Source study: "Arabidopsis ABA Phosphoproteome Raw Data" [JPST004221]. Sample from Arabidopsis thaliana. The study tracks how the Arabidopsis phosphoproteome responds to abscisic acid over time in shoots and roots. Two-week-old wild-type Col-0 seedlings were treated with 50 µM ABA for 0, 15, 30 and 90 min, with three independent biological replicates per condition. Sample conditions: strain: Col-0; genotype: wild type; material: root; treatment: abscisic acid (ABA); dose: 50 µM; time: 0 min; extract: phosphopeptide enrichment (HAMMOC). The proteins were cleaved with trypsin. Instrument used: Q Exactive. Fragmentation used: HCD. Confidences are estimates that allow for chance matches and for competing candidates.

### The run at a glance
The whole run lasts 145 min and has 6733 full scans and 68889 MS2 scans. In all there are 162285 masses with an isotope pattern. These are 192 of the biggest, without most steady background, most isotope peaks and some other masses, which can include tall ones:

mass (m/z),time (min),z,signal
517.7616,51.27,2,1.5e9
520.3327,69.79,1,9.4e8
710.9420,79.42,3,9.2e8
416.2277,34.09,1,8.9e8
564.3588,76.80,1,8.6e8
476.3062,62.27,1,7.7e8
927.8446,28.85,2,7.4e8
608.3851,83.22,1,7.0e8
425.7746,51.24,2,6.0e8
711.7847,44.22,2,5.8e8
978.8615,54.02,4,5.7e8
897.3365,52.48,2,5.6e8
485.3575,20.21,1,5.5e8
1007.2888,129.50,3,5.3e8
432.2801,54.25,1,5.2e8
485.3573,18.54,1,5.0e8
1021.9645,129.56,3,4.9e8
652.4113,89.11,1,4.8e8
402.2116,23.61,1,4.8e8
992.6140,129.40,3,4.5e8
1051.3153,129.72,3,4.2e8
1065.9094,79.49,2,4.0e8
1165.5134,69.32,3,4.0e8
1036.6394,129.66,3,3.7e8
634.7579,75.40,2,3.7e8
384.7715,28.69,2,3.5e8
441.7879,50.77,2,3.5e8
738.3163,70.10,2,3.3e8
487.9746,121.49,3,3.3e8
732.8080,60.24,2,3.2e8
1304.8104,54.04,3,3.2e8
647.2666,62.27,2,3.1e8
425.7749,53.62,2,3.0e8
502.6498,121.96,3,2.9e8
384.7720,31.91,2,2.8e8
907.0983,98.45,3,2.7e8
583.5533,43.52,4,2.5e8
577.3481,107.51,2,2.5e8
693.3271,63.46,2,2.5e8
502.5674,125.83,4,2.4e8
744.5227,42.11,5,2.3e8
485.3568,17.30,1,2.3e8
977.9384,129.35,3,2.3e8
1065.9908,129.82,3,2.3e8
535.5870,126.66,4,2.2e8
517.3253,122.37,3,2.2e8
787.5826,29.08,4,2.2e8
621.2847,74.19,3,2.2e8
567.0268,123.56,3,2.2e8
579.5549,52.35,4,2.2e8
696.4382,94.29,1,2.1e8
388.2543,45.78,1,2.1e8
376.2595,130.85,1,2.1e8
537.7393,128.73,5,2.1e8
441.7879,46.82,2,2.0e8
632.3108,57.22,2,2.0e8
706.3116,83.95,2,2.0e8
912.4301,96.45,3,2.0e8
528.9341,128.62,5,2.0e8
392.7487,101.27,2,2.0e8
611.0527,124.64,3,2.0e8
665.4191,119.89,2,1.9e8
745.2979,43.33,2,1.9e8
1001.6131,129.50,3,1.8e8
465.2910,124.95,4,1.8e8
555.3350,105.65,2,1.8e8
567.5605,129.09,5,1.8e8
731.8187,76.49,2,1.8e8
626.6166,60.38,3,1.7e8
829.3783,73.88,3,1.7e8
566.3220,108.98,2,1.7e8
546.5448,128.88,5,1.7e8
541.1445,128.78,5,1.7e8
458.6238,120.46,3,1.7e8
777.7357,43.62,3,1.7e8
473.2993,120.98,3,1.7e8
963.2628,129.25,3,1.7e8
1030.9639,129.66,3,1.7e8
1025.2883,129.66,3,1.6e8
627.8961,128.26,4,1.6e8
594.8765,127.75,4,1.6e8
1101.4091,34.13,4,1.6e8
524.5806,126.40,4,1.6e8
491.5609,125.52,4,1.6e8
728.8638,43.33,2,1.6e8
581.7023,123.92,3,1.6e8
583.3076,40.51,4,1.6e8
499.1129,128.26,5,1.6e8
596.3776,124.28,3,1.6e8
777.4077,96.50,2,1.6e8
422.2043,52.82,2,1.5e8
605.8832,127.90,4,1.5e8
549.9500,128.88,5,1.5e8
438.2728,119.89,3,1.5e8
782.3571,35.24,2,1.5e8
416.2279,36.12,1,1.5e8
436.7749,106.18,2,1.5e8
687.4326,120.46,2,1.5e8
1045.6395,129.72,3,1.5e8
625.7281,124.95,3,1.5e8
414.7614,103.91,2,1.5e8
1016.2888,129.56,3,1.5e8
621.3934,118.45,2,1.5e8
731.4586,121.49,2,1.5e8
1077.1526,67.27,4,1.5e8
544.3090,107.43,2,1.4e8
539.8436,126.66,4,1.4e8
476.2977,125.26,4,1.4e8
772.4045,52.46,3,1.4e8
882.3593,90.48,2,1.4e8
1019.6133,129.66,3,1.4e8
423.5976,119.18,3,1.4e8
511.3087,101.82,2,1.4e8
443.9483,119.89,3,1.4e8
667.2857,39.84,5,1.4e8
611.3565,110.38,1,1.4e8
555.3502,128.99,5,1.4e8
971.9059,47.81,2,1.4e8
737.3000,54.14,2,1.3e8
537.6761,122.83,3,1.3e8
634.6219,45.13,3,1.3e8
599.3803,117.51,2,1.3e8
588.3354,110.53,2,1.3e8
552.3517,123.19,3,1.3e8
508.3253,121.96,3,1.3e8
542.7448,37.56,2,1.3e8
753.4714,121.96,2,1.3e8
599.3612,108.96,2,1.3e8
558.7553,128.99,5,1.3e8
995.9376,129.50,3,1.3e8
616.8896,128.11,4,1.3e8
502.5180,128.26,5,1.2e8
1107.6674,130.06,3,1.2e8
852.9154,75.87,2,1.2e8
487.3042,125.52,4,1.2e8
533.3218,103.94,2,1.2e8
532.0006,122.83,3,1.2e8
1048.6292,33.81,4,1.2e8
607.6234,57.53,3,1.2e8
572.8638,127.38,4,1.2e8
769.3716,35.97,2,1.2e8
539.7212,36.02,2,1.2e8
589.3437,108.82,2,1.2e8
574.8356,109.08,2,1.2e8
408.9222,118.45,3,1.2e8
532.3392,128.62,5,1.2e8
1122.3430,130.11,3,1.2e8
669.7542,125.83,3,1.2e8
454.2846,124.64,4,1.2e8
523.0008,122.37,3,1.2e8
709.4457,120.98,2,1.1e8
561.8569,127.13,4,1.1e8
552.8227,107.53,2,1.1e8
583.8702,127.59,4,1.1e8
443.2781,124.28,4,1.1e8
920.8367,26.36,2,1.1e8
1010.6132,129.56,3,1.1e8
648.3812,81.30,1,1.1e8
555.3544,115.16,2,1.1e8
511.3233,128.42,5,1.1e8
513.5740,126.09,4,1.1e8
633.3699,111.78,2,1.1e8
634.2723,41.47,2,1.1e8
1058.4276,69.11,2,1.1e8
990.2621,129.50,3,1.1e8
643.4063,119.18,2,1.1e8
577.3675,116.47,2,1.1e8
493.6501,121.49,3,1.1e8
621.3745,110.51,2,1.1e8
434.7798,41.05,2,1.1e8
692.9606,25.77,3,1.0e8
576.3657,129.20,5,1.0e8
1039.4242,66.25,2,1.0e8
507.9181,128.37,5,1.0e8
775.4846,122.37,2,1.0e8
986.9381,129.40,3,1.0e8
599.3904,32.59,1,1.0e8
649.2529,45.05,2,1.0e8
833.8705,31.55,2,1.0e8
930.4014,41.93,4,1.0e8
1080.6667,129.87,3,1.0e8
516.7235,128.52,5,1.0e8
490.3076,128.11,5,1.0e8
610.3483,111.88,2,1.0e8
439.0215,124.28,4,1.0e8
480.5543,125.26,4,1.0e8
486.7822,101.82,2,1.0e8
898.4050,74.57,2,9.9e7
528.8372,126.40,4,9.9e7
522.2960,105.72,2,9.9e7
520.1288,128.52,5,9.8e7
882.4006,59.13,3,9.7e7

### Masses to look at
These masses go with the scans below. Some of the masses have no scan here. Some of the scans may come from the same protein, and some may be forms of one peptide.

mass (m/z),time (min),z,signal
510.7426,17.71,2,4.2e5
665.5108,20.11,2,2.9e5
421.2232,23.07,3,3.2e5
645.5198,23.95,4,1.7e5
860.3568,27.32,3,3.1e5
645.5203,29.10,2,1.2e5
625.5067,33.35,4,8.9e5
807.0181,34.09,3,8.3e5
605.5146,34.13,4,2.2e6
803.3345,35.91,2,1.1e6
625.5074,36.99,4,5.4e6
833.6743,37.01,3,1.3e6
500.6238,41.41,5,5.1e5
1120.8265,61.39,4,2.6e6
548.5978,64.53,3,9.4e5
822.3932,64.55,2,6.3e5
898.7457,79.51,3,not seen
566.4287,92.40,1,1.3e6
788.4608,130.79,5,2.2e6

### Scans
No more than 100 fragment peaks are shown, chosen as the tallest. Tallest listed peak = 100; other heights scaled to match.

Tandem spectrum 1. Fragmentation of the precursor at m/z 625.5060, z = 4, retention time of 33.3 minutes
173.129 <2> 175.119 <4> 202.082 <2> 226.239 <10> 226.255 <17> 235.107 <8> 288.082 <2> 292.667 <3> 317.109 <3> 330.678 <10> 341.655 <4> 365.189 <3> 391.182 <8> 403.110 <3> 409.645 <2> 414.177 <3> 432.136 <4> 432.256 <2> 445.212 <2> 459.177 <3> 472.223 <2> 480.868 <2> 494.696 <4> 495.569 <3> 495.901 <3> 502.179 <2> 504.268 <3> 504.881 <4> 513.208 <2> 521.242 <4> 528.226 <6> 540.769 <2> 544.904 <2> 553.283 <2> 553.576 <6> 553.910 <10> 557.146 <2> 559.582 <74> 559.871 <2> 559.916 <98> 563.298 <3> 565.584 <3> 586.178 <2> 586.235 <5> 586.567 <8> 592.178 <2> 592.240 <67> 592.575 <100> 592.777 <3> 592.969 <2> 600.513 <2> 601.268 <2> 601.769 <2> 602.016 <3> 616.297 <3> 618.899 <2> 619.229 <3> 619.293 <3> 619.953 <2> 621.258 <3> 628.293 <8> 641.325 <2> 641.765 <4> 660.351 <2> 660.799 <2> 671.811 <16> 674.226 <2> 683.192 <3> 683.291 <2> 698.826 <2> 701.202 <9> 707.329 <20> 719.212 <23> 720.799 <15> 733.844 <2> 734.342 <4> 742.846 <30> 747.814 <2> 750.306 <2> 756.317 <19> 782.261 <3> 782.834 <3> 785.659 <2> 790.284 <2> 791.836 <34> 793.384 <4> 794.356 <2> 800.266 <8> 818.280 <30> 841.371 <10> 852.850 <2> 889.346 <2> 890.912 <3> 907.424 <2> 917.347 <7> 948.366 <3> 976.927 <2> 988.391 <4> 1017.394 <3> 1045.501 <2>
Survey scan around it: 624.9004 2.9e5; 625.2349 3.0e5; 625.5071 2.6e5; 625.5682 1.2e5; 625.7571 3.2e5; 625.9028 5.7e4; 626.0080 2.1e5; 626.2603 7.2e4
Annotated peaks: y14^2 at 791.836; b9 at 818.280; y14-H3PO4^2 at 742.846; b8 at 719.212; y13-H3PO4^2 at 707.329; y13^2 at 756.317; y12-H3PO4^2 at 671.811; y12^2 at 720.799; y15^2 at 841.371; b8-H2O at 701.202; b9-H2O at 800.266; y11-H3PO4^2 at 628.293; y3 at 391.182; b10 at 917.347; y14^3 at 528.226; y10^2 at 641.765; b11 at 988.391; b5 at 432.136; b4 at 317.109; y10-H3PO4^2 at 592.777; y14-H2O^2 at 782.834; y16^2 at 890.912; int(GDDD) at 403.110; y4 at 504.268; b17-H3PO4^2 at 747.814; y5 at 641.325; a9 at 790.284; y7 at 907.424; y22^3 at 785.659; b3 at 202.082; y12^3 at 480.868; int(GDD) at 288.082; y7-H2O^2 at 445.212; b7-H2O at 586.178; y18^2 at 976.927
Leading candidate: SGGDDDGDVVAASAS[Phospho]AHHEHIKDE
Confidence: 0.99
Protein: Universal stress protein PHOS32 (PHOS32, Q8VYN9)

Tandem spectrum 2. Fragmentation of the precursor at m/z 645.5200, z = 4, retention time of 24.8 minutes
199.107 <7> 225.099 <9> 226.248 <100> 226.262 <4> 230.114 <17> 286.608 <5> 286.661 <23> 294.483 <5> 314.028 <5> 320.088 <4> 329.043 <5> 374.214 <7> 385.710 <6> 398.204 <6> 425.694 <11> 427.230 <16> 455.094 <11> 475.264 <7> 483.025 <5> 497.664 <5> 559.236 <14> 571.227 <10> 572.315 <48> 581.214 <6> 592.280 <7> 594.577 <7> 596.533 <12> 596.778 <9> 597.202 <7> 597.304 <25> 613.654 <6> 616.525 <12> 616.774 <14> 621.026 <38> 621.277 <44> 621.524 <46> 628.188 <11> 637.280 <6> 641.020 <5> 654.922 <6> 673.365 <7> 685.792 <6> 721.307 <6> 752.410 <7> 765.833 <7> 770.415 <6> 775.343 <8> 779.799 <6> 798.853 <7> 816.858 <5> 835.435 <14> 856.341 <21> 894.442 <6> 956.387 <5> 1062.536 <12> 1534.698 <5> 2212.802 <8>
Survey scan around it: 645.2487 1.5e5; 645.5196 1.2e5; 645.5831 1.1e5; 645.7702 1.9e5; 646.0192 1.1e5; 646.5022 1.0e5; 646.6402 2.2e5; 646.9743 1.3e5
Annotated peaks: y6 at 572.315; precursor-H3PO4^4 M+2 at 621.524; precursor-H3PO4^4 M+1 at 621.277; precursor-H3PO4^4 at 621.026; y6^2 at 286.661; b16-H3PO4^2 at 856.341; int(SAA) at 230.114; y9-H3PO4^2 at 427.230; b10-H3PO4^2 at 559.236; b2 at 225.099; y7 at 673.365; y4 at 374.214; b15-H3PO4^2 at 765.833; y8-H2O at 752.410; y5 at 475.264; y8 at 770.415; y8^2 at 385.710; int(PTAGA) at 398.204; y16-H3PO4 at 1534.698; precursor-H2O^4 at 641.020
Leading candidate: HSHHHHSSST[Phospho]PSSAAT[Phospho]PTPTAGAR
Confidence: 0.25
Competing matches: HSHHHHS[Phospho]SSTPSSAAT[Phospho]PTPTAGAR, 0.15; HSHHHHSSS[Phospho]TPSSAAT[Phospho]PTPTAGAR, 0.15; HSHHHHSS[Phospho]STPSSAAT[Phospho]PTPTAGAR, 0.15
Protein: Universal stress protein PHOS32 (PHOS32, Q8VYN9), if the peptide is right

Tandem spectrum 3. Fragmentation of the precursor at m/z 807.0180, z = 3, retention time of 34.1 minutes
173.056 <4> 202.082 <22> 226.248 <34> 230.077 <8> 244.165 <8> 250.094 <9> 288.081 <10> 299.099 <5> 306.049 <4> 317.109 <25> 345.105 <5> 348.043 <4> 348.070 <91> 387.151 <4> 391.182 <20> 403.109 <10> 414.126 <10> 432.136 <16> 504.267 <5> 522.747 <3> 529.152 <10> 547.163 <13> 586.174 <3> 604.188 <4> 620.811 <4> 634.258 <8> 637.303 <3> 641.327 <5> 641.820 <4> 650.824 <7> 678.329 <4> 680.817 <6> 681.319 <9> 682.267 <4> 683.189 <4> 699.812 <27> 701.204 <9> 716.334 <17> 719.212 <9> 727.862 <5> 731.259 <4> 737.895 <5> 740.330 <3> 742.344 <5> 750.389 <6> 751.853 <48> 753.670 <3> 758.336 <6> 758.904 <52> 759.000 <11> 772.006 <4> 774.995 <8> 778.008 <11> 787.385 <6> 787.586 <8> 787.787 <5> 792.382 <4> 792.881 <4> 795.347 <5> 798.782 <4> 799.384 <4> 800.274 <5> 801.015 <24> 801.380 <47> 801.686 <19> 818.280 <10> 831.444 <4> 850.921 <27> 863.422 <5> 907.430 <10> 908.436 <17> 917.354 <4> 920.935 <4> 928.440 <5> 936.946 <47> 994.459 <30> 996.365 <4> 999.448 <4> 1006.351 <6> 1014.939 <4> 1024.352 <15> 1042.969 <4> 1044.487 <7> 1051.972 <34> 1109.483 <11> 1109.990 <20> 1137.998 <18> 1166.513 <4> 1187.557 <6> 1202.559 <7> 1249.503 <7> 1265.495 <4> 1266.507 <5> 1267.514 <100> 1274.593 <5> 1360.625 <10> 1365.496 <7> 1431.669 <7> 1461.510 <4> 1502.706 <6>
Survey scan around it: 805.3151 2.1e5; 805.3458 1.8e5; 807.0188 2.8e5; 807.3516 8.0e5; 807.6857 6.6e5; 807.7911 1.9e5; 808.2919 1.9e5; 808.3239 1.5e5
Relative to scan 1, this peptide measures about 79.96 Da lighter. Recurring here: scan 1's b5, b8, b9, b10, y3, y4, y5 and y7. Moved by the same mass, divided by the ion's charge: scan 1's y12^2 to 680.817, y13^2 to 716.334, y14^2 to 751.853, y15^2 to 801.380, y16^2 to 850.921.
Annotated peaks: y14^2 at 751.853; y15^2 at 801.380; y18^2 at 936.946; y20^2 at 1051.972; y19^2 at 994.459; y16^2 at 850.921; b4 at 317.109; precursor-H2O^3 at 801.015; b3 at 202.082; y3 at 391.182; y21^2 M+1 at 1109.990; y22^2 at 1137.998; y13^2 at 716.334; y17^2 at 908.436; b5 at 432.136; b6 at 547.163; y22^3 at 759.000; y23^3 at 778.008; y21^2 at 1109.483; int(GDDD) at 403.109; b5-H2O at 414.126; int(GDD) at 288.081; b6-H2O at 529.152; y7 at 907.430; y12 at 1360.625; b9 at 818.280; b8-H2O at 701.204; b8 at 719.212; y12^2 M+1 at 681.319; int(GGD) at 230.077; y10 at 1202.559; y13 at 1431.669; y8 at 1044.487; y14 at 1502.706; y12^2 at 680.817; y5 at 641.327; y4 at 504.267; b9-H2O at 800.274; y18-NH3^2 at 928.440; int(GGDD) at 345.105; b4-H2O at 299.099; y15-NH3^2 at 792.881; y23^2 at 1166.513; b7 at 604.188; int(GD) at 173.056; int(DGDV) at 387.151; y20-H2O^2 at 1042.969; b21^2 at 1014.939; y15-H2O^2 at 792.382; b10 at 917.354; b7-H2O at 586.174; y8^2 at 522.747; y11^2 at 637.303
Leading candidate: SGGDDDGDVVAASASAHHEHIKDE
Confidence: 0.99
Protein: Universal stress protein PHOS32 (PHOS32, Q8VYN9)

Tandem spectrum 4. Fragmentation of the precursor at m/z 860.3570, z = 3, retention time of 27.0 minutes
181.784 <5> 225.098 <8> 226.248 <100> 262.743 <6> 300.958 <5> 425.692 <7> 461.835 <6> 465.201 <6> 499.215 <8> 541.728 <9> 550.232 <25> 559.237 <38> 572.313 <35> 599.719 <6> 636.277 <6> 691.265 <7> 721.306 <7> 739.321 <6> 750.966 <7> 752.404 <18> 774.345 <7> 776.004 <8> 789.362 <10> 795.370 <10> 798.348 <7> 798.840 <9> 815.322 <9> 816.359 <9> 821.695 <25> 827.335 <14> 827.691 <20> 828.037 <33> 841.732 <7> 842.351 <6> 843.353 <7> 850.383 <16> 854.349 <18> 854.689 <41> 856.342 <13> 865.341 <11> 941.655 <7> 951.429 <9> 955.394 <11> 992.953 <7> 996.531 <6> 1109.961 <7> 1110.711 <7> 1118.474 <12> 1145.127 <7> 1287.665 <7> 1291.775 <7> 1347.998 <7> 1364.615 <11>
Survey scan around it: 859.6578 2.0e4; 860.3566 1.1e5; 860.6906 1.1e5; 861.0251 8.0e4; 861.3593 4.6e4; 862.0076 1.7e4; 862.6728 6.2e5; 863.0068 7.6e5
Annotated peaks: precursor-NH3^3 at 854.689; b10-H3PO4^2 at 559.237; y6 at 572.313; precursor-H3PO4^3 at 827.691; precursor-H2O^3 at 854.349; y8-H3PO4 at 752.404; y8 at 850.383; b16-H2O^2 at 856.342; b22-H3PO4^2 at 1118.474; b18-H3PO4^2 at 955.394; b16^2 at 865.341; y14 at 1364.615; y9 at 951.429; b16-H3PO4^2 at 816.359; b4 at 499.215; b2 at 225.098; y8^2 at 425.692; b12-H2O^2 at 691.265; b8-H2O^2 at 465.201; b5 at 636.277; b7-H2O at 842.351
Leading candidate: HSHHHHSSST[Phospho]PSSAATPT[Phospho]PTAGAR
Confidence: 0.30
Competing matches: HSHHHHS[Phospho]SSTPSSAATPT[Phospho]PTAGAR, 0.20; HSHHHHSS[Phospho]STPSSAATPT[Phospho]PTAGAR, 0.20; HSHHHHSSS[Phospho]TPSSAATPT[Phospho]PTAGAR, 0.10
Protein: Universal stress protein PHOS32 (PHOS32, Q8VYN9)

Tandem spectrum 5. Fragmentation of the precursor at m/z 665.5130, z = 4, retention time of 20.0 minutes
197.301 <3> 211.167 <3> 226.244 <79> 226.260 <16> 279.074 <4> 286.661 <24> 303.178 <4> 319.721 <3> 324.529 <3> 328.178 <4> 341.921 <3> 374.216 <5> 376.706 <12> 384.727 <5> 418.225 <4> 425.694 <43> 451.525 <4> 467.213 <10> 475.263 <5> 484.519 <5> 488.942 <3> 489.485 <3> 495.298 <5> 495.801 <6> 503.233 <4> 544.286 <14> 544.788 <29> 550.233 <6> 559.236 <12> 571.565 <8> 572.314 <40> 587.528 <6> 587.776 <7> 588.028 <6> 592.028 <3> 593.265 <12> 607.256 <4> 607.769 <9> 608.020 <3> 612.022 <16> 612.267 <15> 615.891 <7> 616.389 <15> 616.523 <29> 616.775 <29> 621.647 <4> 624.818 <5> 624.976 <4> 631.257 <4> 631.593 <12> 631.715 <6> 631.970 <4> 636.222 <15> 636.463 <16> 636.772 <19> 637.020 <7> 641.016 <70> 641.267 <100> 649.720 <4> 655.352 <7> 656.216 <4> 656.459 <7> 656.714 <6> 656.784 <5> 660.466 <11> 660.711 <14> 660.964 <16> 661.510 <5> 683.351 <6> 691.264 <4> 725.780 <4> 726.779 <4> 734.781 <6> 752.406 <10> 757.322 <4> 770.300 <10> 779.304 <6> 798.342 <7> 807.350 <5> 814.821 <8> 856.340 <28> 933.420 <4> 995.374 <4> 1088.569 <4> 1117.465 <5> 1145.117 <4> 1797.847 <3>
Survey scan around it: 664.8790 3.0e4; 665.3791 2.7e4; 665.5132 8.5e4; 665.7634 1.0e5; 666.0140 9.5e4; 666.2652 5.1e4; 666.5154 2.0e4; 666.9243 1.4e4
Annotated peaks: precursor-H3PO4^4 M+1 at 641.267; precursor-H3PO4^4 at 641.016; y8^2 at 425.694; y6 at 572.314; b16-H3PO4^2 at 856.340; y6^2 at 286.661; b10-H3PO4^2 at 559.236; y8-H3PO4^2 at 376.706; b14-H2O^2 at 770.300; y8-H3PO4 at 752.406; y9-H3PO4^2 at 467.213; b11-H3PO4^2 at 607.769; b15^2 at 814.821; y7-H3PO4 at 655.352; b14^2 at 779.304; b13-H2O^2 at 734.781; b10-H3PO4 at 1117.465; y4 at 374.216; y5 at 475.263; b18-H3PO4^2 at 995.374; y3 at 303.178; y7-H3PO4^2 at 328.178; b12-H2O^2 at 691.264; y9-H3PO4 at 933.420
Leading candidate: HSHHHHS[Phospho]SSTPSSAAT[Phospho]PT[Phospho]PTAGAR
Confidence: 0.15
Competing matches: HS[Phospho]HHHHSSSTPSSAAT[Phospho]PT[Phospho]PTAGAR, 0.15; HSHHHHSS[Phospho]STPSSAAT[Phospho]PT[Phospho]PTAGAR, 0.10; HSHHHHSSST[Phospho]PSSAAT[Phospho]PT[Phospho]PTAGAR, 0.10
Protein: Universal stress protein PHOS32 (PHOS32, Q8VYN9), if the peptide is right

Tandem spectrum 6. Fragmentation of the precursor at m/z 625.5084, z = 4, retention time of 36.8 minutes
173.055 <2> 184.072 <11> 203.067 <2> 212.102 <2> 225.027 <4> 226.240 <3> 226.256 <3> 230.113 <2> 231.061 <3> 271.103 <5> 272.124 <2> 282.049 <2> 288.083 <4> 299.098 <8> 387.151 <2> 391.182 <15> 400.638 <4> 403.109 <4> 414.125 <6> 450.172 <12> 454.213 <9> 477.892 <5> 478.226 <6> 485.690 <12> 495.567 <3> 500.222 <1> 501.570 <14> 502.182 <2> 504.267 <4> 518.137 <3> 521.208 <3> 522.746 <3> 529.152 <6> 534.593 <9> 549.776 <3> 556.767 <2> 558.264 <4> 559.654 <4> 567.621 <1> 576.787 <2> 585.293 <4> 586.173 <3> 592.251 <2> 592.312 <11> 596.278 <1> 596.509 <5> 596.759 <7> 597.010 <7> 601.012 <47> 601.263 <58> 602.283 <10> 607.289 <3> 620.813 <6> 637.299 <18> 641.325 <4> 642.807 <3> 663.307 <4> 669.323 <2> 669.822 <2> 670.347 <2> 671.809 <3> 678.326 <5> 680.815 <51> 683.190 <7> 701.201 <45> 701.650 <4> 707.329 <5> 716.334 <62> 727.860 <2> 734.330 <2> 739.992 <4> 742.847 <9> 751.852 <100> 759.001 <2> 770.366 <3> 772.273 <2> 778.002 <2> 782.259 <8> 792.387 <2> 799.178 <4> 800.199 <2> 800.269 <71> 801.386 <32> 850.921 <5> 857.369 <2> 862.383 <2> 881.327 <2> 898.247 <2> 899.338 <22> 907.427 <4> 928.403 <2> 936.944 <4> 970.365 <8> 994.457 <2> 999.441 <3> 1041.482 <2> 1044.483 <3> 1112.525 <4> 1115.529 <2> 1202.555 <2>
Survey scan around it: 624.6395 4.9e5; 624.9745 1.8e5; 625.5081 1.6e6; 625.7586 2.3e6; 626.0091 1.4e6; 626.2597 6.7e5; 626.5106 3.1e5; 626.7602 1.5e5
Same precursor as scan 1, but 4 min later. A modification may sit on another residue here, which would move the fragments between the two sites. Recurring here: that scan's y3, y4, y5 and y7.
Annotated peaks: y14^2 at 751.852; b9-H3PO4 at 800.269; y13^2 at 716.334; precursor-H3PO4^4 M+1 at 601.263; y12^2 at 680.815; precursor-H3PO4^4 at 601.012; b8-H3PO4 at 701.201; y15^2 at 801.386; b10-H3PO4 at 899.338; y11^2 at 637.299; y3 at 391.182; y14^3 at 501.570; b3-H3PO4 at 184.072; y7^2 at 454.213; y15^3 at 534.593; y14-H2O^2 at 742.847; b4-H3PO4 at 299.098; b11-H3PO4 at 970.365; b6-H3PO4 at 529.152; y13^3 M+1 at 478.226; b5-H3PO4 at 414.125; y13^3 at 477.892; y13-H2O^2 at 707.329; y16^2 at 850.921; int(GDD) at 288.083; y7 at 907.427; b8 at 799.178; b2 at 225.027; y4 at 504.267; int(GDDD) at 403.109; y5 at 641.325; y18^2 at 936.944; y20^3 at 701.650; y21^3 at 739.992; y19^3 at 663.307; y9^2 at 558.264; int(DD) at 231.061; y8^2 at 522.746; b7-H3PO4 at 586.173; y12-H2O^2 at 671.809; y8 at 1044.483; y6 at 770.366; int(AAS-H2O) at 212.102; int(AAS) at 230.113; y10 at 1202.555; b9 at 898.247; y19^2 at 994.457; y15-H2O^2 at 792.387; int(DD-CO) at 203.067; int(GDV) at 272.124; y9 at 1115.529; int(DGDV) at 387.151; y22^3 at 759.001; y23^3 at 778.002; int(GD) at 173.055; b3 at 282.049; y16^3 at 567.621
Leading candidate: S[Phospho]GGDDDGDVVAASASAHHEHIKDE
Confidence: 0.99
Protein: Universal stress protein PHOS32 (PHOS32, Q8VYN9)

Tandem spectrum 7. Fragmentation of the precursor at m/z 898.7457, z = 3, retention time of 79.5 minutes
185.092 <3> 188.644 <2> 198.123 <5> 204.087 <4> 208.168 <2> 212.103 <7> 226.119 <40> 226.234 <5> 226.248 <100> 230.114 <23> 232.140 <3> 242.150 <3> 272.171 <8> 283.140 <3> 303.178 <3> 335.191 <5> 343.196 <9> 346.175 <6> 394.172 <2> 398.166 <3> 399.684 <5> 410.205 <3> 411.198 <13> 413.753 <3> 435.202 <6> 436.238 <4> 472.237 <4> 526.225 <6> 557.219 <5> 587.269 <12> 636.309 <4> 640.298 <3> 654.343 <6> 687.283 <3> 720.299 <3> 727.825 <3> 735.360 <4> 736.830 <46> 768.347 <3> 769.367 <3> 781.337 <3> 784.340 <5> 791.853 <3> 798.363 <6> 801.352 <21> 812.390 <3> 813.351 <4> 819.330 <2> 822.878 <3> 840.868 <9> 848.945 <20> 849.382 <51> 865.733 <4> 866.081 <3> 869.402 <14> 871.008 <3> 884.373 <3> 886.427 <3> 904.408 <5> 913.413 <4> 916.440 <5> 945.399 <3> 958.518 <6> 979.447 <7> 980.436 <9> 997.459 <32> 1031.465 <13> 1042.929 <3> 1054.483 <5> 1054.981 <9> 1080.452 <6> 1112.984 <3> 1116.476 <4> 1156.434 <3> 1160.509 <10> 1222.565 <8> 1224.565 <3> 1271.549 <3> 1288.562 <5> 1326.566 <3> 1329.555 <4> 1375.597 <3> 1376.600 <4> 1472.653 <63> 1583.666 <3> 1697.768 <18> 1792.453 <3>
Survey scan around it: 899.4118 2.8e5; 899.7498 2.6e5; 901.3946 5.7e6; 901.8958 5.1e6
Annotated peaks: y13 at 1472.653; y15^2 at 849.382; y13^2 at 736.830; int(QP) at 226.119; b9 at 997.459; b2 at 230.114; y15 at 1697.768; b8 at 869.402; y9 at 1031.465; int(PNAQ) at 411.198; b5 at 587.269; y10 at 1160.509; y15-NH3^2 at 840.868; b9-NH3 at 980.436; b3 at 343.196; y19^2 M+1 at 1054.981; b11 at 1222.565; b9-H2O at 979.447; b2-H2O at 212.103; b7 at 798.363; y6 at 654.343; y8 at 916.440; y16-H2O^2 at 904.408; y19^2 at 1054.483; int(PSQED) at 557.219; int(QP-CO) at 198.123; y3 at 335.191; y11 at 1288.562; b4 at 472.237; y4 at 436.238; y16^2 at 913.413; y12 M+1 at 1376.600; int(PNAQPQ) at 636.309; y13-H2O^2 at 727.825; y14-NH3 at 1583.666; int(PNA) at 283.140; int(DPNA) at 398.166; int(QI) at 242.150; y11-NH3 at 1271.549; y14-H2O^2 at 791.853; y12 at 1375.597; b7-NH3 at 781.337; int(PS) at 185.092; y7 at 769.367; int(PQPS) at 410.205
Leading candidate: TQIEDPNAQPQPSQEDFDAFTSTK
Confidence: 0.99
Protein: Universal stress protein PHOS32 (PHOS32, Q8VYN9)

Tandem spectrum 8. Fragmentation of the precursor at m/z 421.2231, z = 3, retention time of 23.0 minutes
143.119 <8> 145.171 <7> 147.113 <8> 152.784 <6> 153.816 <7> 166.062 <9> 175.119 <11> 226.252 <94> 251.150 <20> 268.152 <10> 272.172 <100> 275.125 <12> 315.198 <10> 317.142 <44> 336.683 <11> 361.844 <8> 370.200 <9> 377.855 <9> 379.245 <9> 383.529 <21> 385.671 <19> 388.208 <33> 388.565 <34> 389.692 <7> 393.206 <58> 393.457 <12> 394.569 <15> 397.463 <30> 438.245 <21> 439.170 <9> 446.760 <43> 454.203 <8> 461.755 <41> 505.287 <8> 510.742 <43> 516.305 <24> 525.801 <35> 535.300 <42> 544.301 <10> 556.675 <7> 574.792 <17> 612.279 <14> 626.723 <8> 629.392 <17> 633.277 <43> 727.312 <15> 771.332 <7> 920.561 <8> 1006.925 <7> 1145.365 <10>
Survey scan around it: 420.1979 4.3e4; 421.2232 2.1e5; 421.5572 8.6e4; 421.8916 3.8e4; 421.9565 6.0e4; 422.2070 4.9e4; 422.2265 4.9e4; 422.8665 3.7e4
Annotated peaks: y2 at 272.172; y5^2 at 317.142; y5 at 633.277; y8^2 at 510.742; b8-H3PO4^2 at 446.760; y5-H3PO4 at 535.300; y8-H3PO4^2 at 461.755; y9-H3PO4^2 at 525.801; precursor-H3PO4^3 at 388.565; int(IHH) at 388.208; int(KIHH) at 516.305; y4-H3PO4 at 438.245; y9^3 at 383.529; int(IH) at 251.150; y6^2 at 385.671; y9^2 at 574.792; b5 at 629.392; int(HH) at 275.125; y1 at 175.119; y6-H3PO4^2 at 336.683; y5-H3PO4^2 at 268.152; b5^2 at 315.198; int(KIH) at 379.245; y3 at 439.170; y7^2 at 454.203
Leading candidate: IKIHHPPS[Phospho]PR
Confidence: 0.99
Protein: Universal stress protein PHOS32 (PHOS32, Q8VYN9)

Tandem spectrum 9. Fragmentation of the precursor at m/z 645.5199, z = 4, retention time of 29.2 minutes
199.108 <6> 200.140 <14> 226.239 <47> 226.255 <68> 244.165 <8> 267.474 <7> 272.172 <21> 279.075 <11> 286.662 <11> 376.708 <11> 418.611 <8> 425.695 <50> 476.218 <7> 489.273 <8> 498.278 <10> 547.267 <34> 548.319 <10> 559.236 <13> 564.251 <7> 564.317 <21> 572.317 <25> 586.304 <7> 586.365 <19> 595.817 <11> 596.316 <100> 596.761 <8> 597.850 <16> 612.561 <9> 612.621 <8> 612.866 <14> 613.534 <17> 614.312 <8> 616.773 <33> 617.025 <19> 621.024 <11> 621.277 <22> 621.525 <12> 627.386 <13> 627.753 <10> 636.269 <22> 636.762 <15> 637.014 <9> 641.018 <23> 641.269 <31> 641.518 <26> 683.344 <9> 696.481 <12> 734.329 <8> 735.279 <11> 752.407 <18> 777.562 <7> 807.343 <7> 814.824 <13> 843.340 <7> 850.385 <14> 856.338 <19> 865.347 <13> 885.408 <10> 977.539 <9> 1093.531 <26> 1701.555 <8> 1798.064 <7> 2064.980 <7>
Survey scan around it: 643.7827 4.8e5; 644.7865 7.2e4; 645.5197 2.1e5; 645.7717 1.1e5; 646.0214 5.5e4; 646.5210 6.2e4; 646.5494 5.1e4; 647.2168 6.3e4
Annotated peaks: y8^2 at 425.695; precursor-NH3^4 at 641.269; precursor-NH3^4 M+1 at 641.518; y6 at 572.317; precursor-H2O^4 at 641.018; precursor-H3PO4^4 M+1 at 621.277; b5 at 636.269; b16-H2O^2 at 856.338; y8-H3PO4 at 752.407; y8 at 850.385; b16^2 at 865.347; b10-H3PO4^2 at 559.236; b15^2 at 814.824; precursor-H3PO4^4 M+2 at 621.525; y8-H3PO4^2 at 376.708; precursor-H3PO4^4 at 621.024; y6^2 at 286.662; y9^2 at 476.218
Leading candidate: HSHHHHSSST[Phospho]PSSAATPT[Phospho]PTAGAR
Confidence: 0.20
Competing matches: HSHHHHSS[Phospho]STPSSAATPT[Phospho]PTAGAR, 0.10; HSHHHHSSS[Phospho]TPSSAATPT[Phospho]PTAGAR, 0.10; HSHHHHSSSTPSS[Phospho]AATPT[Phospho]PTAGAR, 0.05
Protein: Universal stress protein PHOS32 (PHOS32, Q8VYN9), if the peptide is right

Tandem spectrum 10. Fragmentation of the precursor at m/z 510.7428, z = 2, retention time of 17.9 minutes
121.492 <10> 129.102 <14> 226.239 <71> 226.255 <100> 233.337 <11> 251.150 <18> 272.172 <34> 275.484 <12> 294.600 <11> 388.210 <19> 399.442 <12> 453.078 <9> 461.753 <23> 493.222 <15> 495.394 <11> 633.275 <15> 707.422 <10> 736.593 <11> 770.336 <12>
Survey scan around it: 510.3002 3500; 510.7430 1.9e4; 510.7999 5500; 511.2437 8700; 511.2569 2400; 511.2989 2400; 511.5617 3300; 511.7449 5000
Against scan 8, this peptide measures about 241.18 Da lighter. The peaks in common include that scan's y2 and y5. Shifted by that mass: that scan's b5 to 388.210 (b3 here).
Annotated peaks: y2 at 272.172; precursor-H3PO4^2 at 461.753; b3 at 388.210; b2 at 251.150; y5 at 633.275; y6 at 770.336
Leading candidate: IHHPPS[Phospho]PR
Confidence: 0.90
Protein: Universal stress protein PHOS32 (PHOS32, Q8VYN9)

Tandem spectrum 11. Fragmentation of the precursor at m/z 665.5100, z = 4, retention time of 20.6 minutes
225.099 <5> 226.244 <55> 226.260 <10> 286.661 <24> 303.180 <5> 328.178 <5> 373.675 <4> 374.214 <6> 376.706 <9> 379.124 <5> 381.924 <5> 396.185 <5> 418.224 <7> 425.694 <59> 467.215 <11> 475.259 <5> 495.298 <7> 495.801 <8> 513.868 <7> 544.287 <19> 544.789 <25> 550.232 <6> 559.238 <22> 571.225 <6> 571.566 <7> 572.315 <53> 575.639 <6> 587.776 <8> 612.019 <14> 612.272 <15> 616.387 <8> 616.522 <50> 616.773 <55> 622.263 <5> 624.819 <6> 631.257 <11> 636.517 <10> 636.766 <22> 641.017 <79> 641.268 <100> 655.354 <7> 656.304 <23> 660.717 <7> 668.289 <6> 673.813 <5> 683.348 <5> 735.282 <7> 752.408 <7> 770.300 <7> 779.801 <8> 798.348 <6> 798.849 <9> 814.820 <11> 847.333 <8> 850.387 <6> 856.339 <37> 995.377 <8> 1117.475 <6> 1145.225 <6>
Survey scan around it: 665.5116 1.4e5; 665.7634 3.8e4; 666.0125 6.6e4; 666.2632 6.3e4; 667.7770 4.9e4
Annotated peaks: precursor-H3PO4^4 M+1 at 641.268; precursor-H3PO4^4 at 641.017; y8^2 at 425.694; y6 at 572.315; b16-H3PO4^2 at 856.339; y6^2 at 286.661; b10-H3PO4^2 at 559.238; y9-H3PO4^2 at 467.215; b15^2 at 814.820; y8-H3PO4^2 at 376.706; b18-H3PO4^2 at 995.377; y7-H3PO4 at 655.354; y8-H3PO4 at 752.408; b14-H2O^2 at 770.300; y4 at 374.214; y8 at 850.387; b10-H3PO4 at 1117.475; b2 at 225.099; y14-H3PO4^2 at 673.813; y3 at 303.180; y7-H3PO4^2 at 328.178; y5 at 475.259
Leading candidate: HSHHHHS[Phospho]SSTPSSAAT[Phospho]PT[Phospho]PTAGAR
Confidence: 0.20
Competing matches: HSHHHHSSST[Phospho]PSSAAT[Phospho]PT[Phospho]PTAGAR, 0.10; HSHHHHSS[Phospho]STPSSAAT[Phospho]PT[Phospho]PTAGAR, 0.10; HSHHHHSSS[Phospho]TPSSAAT[Phospho]PT[Phospho]PTAGAR, 0.10
Protein: Universal stress protein PHOS32 (PHOS32, Q8VYN9), if the peptide is right

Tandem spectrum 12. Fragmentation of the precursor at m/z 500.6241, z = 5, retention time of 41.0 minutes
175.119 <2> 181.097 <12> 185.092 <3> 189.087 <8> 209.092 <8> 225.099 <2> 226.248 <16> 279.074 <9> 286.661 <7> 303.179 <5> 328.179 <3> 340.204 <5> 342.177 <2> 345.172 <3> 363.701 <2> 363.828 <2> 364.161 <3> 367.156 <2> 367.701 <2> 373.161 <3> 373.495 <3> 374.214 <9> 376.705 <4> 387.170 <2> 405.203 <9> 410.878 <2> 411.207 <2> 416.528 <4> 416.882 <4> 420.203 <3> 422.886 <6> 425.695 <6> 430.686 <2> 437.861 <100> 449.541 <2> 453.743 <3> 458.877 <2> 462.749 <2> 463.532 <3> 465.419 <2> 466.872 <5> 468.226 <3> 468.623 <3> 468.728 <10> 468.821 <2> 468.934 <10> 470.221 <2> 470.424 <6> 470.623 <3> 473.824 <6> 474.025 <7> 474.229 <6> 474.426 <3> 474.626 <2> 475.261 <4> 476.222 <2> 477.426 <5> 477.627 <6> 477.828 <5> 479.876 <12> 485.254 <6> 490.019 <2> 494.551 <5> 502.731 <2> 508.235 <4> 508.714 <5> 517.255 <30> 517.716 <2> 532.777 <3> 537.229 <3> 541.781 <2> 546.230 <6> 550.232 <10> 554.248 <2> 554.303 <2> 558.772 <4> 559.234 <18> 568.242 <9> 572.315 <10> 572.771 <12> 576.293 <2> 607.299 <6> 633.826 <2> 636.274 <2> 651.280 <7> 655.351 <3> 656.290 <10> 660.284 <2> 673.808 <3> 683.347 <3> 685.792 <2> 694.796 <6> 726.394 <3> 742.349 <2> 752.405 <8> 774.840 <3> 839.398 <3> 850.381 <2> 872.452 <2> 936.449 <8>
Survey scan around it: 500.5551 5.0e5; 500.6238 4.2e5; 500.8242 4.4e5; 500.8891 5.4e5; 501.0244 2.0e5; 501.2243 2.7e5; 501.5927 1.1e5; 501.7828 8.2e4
Annotated peaks: b10-H2O^2 at 559.234; y6 at 572.315; b10^2 at 568.242; y4 at 374.214; y8-H3PO4 at 752.405; y6^2 at 286.661; b12-H2O^2 at 651.280; y8^2 at 425.695; b13-H2O^2 at 694.796; y3 at 303.179; b9-H2O^2 at 508.714; y8-H3PO4^2 at 376.705; y5 at 475.261; y7-H3PO4^2 at 328.179; y7-H3PO4 at 655.351; y14-H2O^2 at 673.808; b15^2 at 774.840; y10-H2O^2 at 502.731; y10-H3PO4^2 at 462.749; y14-H3PO4^2 at 633.826; y6-H2O at 554.303; y1 at 175.119; y12-H3PO4^2 at 541.781; b9^2 at 517.716; b12^2 at 660.284; b7^2 at 430.686; b2 at 225.099; b6^2 at 387.170; b5 at 636.274; y8 at 850.381; y9^2 at 476.222
Leading candidate: HSHHHHSSSTPSSAATPT[Phospho]PTAGAR
Confidence: 0.99
Protein: Universal stress protein PHOS32 (PHOS32, Q8VYN9)

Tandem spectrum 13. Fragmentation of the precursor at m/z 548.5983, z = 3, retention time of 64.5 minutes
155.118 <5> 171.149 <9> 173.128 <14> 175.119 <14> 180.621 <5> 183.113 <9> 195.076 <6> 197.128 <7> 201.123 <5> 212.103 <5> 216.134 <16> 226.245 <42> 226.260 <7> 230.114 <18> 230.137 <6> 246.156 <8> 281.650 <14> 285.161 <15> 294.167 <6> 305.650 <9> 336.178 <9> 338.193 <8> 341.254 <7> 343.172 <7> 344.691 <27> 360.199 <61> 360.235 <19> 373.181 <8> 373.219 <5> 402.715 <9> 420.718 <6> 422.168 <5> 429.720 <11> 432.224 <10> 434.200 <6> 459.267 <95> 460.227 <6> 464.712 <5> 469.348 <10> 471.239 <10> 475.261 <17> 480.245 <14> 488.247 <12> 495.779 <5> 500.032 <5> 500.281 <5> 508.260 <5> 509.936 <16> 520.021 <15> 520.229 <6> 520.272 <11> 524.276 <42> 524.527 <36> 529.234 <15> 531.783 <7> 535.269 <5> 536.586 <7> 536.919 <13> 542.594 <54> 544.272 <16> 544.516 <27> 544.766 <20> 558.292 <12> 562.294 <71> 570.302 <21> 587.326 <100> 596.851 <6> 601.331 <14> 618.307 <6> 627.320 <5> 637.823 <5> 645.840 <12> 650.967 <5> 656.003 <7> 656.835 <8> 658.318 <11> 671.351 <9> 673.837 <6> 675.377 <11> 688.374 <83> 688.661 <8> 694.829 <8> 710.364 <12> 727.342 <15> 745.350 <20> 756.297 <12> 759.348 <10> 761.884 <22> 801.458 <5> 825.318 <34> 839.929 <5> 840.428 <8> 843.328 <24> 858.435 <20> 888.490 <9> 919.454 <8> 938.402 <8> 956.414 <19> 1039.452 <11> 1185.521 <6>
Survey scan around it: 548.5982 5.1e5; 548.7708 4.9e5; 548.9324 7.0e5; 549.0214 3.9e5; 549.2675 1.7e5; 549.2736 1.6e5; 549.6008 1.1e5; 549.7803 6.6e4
Annotated peaks: y5 at 587.326; y4 at 459.267; y6 at 688.374; y3 at 360.199; precursor-H2O^3 at 542.594; b7-H2O at 825.318; y6^2 at 344.691; b7 at 843.328; y5-NH3 at 570.302; b8-H3PO4 at 858.435; b7-H3PO4 at 745.350; b8 at 956.414; int(TQ) at 230.114; b2 at 216.134; b10-H3PO4^2 at 544.272; b9^2 at 529.234; int(SL-CO) at 173.128; y1 at 175.119; b9-H3PO4^2 at 480.245; b6 at 756.297; b8-H3PO4^2 at 429.720; b6-H3PO4 at 658.318; b9-H2O at 1039.452; b4-H3PO4 at 432.224; y6-NH3 at 671.351; int(SL-H2O) at 183.113; y8 at 888.490; y6-NH3^2 at 336.178; b8-H2O at 938.402; y2 at 246.156; b7-H3PO4^2 at 373.181; y3-NH3 at 343.172; b10 at 1185.521; y5^2 at 294.167; b9-H2O^2 at 520.229; y4^2 at 230.137; b7^2 at 422.168; int(TQ-H2O) at 212.103; y7 at 801.458; int(SL) at 201.123
Leading candidate: SKFS[Phospho]PESLTQVNAR
Confidence: 0.95
Protein: Dentin sialophosphoprotein-like protein (C24_LOCUS21514, A0A5S9Y2E1)

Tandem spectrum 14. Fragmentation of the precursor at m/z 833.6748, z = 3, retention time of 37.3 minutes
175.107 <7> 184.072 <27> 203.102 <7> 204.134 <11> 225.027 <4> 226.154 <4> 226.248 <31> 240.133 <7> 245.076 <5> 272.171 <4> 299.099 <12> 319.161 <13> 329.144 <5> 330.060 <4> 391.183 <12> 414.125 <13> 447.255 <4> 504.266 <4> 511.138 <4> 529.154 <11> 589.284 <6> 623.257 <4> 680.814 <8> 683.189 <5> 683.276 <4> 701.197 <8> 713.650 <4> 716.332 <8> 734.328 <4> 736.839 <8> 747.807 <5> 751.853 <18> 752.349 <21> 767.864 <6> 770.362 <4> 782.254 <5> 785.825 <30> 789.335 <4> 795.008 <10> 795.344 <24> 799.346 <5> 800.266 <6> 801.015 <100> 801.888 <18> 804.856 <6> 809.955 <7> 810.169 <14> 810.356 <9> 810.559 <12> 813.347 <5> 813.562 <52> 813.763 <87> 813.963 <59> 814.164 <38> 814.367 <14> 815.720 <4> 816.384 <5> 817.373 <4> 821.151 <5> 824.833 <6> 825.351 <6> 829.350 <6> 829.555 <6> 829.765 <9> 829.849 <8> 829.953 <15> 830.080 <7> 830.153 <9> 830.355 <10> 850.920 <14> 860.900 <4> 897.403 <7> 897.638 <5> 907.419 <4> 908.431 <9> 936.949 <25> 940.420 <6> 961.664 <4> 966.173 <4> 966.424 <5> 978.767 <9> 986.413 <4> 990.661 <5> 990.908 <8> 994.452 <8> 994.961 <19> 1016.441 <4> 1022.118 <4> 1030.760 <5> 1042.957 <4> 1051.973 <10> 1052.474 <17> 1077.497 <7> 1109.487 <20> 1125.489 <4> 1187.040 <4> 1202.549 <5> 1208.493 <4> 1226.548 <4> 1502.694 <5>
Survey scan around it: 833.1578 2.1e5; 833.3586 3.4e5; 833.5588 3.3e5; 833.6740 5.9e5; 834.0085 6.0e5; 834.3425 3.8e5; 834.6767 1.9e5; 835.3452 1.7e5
The same neutral mass as scan 6, in a different charge state and at about the same time. Shared peaks include scan 6's y7, y10, y12^2, y13^2, y14^2, y16^2, y18^2 and y19^2.
Annotated peaks: precursor-H3PO4^3 at 801.015; b3-H3PO4 at 184.072; y18^2 at 936.949; y6-H2O at 752.349; y21^2 at 1109.487; y19^2 M+1 at 994.961; y14^2 at 751.853; y20^2 M+1 at 1052.474; y16^2 at 850.920; b5-H3PO4 at 414.125; b4-H3PO4 at 299.099; y3 at 391.183; b6-H3PO4 at 529.154; y20^2 at 1051.973; y17^2 at 908.431; y13^2 at 716.332; y19^2 at 994.452; b8-H3PO4 at 701.197; y12^2 at 680.814; b9-H3PO4 at 800.266; y10 at 1202.549; y14 at 1502.694; b17-H3PO4^2 at 747.807; y2-H2O at 245.076; y7 at 907.419; y4 at 504.266; b2 at 225.027; y6 at 770.362; y20-H2O^2 at 1042.957
Leading candidate: S[Phospho]GGDDDGDVVAASASAHHEHIKDE
Confidence: 0.99
Protein: Universal stress protein PHOS32 (PHOS32, Q8VYN9)

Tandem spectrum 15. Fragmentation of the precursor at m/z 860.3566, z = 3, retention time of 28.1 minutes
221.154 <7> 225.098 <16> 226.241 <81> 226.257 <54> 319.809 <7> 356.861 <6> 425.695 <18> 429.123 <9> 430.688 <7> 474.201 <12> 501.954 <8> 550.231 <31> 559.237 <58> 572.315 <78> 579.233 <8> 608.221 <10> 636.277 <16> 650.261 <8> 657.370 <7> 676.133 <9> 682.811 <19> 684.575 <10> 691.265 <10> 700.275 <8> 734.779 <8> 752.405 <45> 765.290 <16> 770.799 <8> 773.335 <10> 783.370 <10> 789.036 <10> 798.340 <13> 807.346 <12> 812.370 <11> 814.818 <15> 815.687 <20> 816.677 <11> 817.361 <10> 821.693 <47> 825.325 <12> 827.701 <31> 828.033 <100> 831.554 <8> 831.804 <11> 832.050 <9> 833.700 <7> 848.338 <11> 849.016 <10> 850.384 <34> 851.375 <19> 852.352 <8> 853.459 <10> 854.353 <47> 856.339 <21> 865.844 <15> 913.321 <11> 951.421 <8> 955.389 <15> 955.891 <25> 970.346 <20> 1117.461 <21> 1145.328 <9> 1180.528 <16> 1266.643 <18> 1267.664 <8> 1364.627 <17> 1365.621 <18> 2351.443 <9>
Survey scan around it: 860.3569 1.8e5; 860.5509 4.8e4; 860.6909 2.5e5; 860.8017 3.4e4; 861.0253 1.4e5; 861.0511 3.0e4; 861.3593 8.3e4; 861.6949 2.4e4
Annotated peaks: y6 at 572.315; b10-H3PO4^2 at 559.237; precursor-H2O^3 at 854.353; y8-H3PO4 at 752.405; y8 at 850.384; precursor-H3PO4^3 at 827.701; b18-H3PO4^2 M+1 at 955.891; b10-H3PO4 at 1117.461; b16-H2O^2 at 856.339; y14^2 at 682.811; y14-H3PO4 at 1266.643; y8^2 at 425.695; y14 M+1 at 1365.621; y14 at 1364.627; y12 at 1180.528; b2 at 225.098; b5 at 636.277; b15^2 at 814.818; b18-H3PO4^2 at 955.389; b8^2 at 474.201; b6 at 773.335; b12-H2O^2 at 691.265; b10^2 at 608.221; y9-H3PO4 at 853.459; b13-H2O^2 at 734.779; b12^2 at 700.275; y9 at 951.421; b7^2 at 430.688
Leading candidate: HSHHHHSSST[Phospho]PSSAATPT[Phospho]PTAGAR
Confidence: 0.45
Competing matches: HSHHHHSSS[Phospho]TPSSAATPT[Phospho]PTAGAR, 0.25; HSHHHHSS[Phospho]STPSSAATPT[Phospho]PTAGAR, 0.15
Protein: Universal stress protein PHOS32 (PHOS32, Q8VYN9)

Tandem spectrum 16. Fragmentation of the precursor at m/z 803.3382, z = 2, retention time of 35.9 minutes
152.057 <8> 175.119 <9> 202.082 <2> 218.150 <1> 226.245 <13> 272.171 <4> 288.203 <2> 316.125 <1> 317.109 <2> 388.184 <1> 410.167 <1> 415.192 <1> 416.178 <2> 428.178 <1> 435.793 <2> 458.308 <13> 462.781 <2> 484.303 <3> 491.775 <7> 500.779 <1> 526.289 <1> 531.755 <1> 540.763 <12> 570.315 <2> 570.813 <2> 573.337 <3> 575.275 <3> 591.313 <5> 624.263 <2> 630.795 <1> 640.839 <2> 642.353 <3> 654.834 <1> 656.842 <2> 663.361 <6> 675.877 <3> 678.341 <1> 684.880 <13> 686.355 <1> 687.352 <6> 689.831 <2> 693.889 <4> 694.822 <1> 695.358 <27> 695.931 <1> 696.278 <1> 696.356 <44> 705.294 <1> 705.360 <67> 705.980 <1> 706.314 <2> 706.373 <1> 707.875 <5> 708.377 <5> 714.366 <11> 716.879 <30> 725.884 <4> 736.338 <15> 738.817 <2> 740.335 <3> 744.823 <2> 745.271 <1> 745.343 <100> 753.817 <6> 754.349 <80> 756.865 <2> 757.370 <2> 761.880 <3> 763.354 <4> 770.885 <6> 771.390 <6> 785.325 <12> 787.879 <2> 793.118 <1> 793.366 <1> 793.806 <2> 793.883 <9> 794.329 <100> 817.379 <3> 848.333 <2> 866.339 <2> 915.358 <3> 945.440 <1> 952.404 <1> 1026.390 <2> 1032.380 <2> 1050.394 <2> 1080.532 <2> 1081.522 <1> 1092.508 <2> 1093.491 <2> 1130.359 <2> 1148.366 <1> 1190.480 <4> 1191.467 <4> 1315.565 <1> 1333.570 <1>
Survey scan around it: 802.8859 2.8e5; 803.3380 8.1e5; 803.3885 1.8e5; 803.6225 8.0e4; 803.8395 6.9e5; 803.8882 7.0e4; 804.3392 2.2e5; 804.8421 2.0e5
Annotated peaks: precursor-H2O^2 at 794.329; precursor-H3PO4^2 at 754.349; y4 at 458.308; y9^2 at 540.763; y1 at 175.119; y9-H3PO4^2 at 491.775; y5 at 573.337; y6 at 740.335; y6-H3PO4 at 642.353; y10-H3PO4^2 at 575.275; y2 at 288.203; y10^2 at 624.263; b7-H2O at 848.333; b9-H3PO4 at 1050.394; y12-H3PO4^2 at 689.831; b7 at 866.339; b9-H2O at 1130.359; y12^2 at 738.817; b4-H3PO4 at 428.178; y9-H2O^2 at 531.755; b9 at 1148.366; b12-H3PO4 at 1333.570
Leading candidate: ETQS[Phospho]PSRS[Phospho]DGLIR
Confidence: 0.95
Protein: Dentin sialophosphoprotein-like protein (C24_LOCUS21514, A0A5S9Y2E1)

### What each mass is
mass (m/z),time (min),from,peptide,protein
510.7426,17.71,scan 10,IHHPPS[Phospho]PR,PHOS32
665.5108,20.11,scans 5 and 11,HSHHHHS[Phospho]SSTPSSAAT[Phospho]PT[Phospho]PTAGAR (only a guess),"PHOS32, if the peptide is right"
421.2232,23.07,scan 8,IKIHHPPS[Phospho]PR,PHOS32
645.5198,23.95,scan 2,HSHHHHSSST[Phospho]PSSAAT[Phospho]PTPTAGAR (only a guess),"PHOS32, if the peptide is right"
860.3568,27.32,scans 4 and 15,HSHHHHSSST[Phospho]PSSAATPT[Phospho]PTAGAR (site uncertain),PHOS32
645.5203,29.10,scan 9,HSHHHHSSST[Phospho]PSSAATPT[Phospho]PTAGAR (only a guess),"PHOS32, if the peptide is right"
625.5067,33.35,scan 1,SGGDDDGDVVAASAS[Phospho]AHHEHIKDE,PHOS32
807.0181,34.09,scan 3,SGGDDDGDVVAASASAHHEHIKDE,PHOS32
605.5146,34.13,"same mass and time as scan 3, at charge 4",SGGDDDGDVVAASASAHHEHIKDE,PHOS32
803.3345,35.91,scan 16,ETQS[Phospho]PSRS[Phospho]DGLIR,Dentin sialophosphoprotein-like protein (A0A5S9Y2E1)
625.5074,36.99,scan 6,S[Phospho]GGDDDGDVVAASASAHHEHIKDE,PHOS32
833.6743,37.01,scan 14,S[Phospho]GGDDDGDVVAASASAHHEHIKDE,PHOS32
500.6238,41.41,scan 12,HSHHHHSSSTPSSAATPT[Phospho]PTAGAR,PHOS32
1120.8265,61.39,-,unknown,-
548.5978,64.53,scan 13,SKFS[Phospho]PESLTQVNAR,Dentin sialophosphoprotein-like protein (A0A5S9Y2E1)
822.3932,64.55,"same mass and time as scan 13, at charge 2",SKFS[Phospho]PESLTQVNAR,Dentin sialophosphoprotein-like protein (A0A5S9Y2E1)
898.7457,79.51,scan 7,TQIEDPNAQPQPSQEDFDAFTSTK,PHOS32
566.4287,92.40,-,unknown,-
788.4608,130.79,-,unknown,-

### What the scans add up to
- Scans 1, 3, 4, 6, 7, 8, 10, 12, 14 and 15: 5 peptides of Universal stress protein PHOS32 (PHOS32, Q8VYN9). These scans cover residues 14-47, 101-124 and 219-242 of its 242 residues. Scans 2, 5, 9 and 11 may belong here too.
- Scans 13 and 16: 2 peptides of Dentin sialophosphoprotein-like protein (C24_LOCUS21514, A0A5S9Y2E1). These scans cover residues 696-709 and 719-731 of its 1115 residues.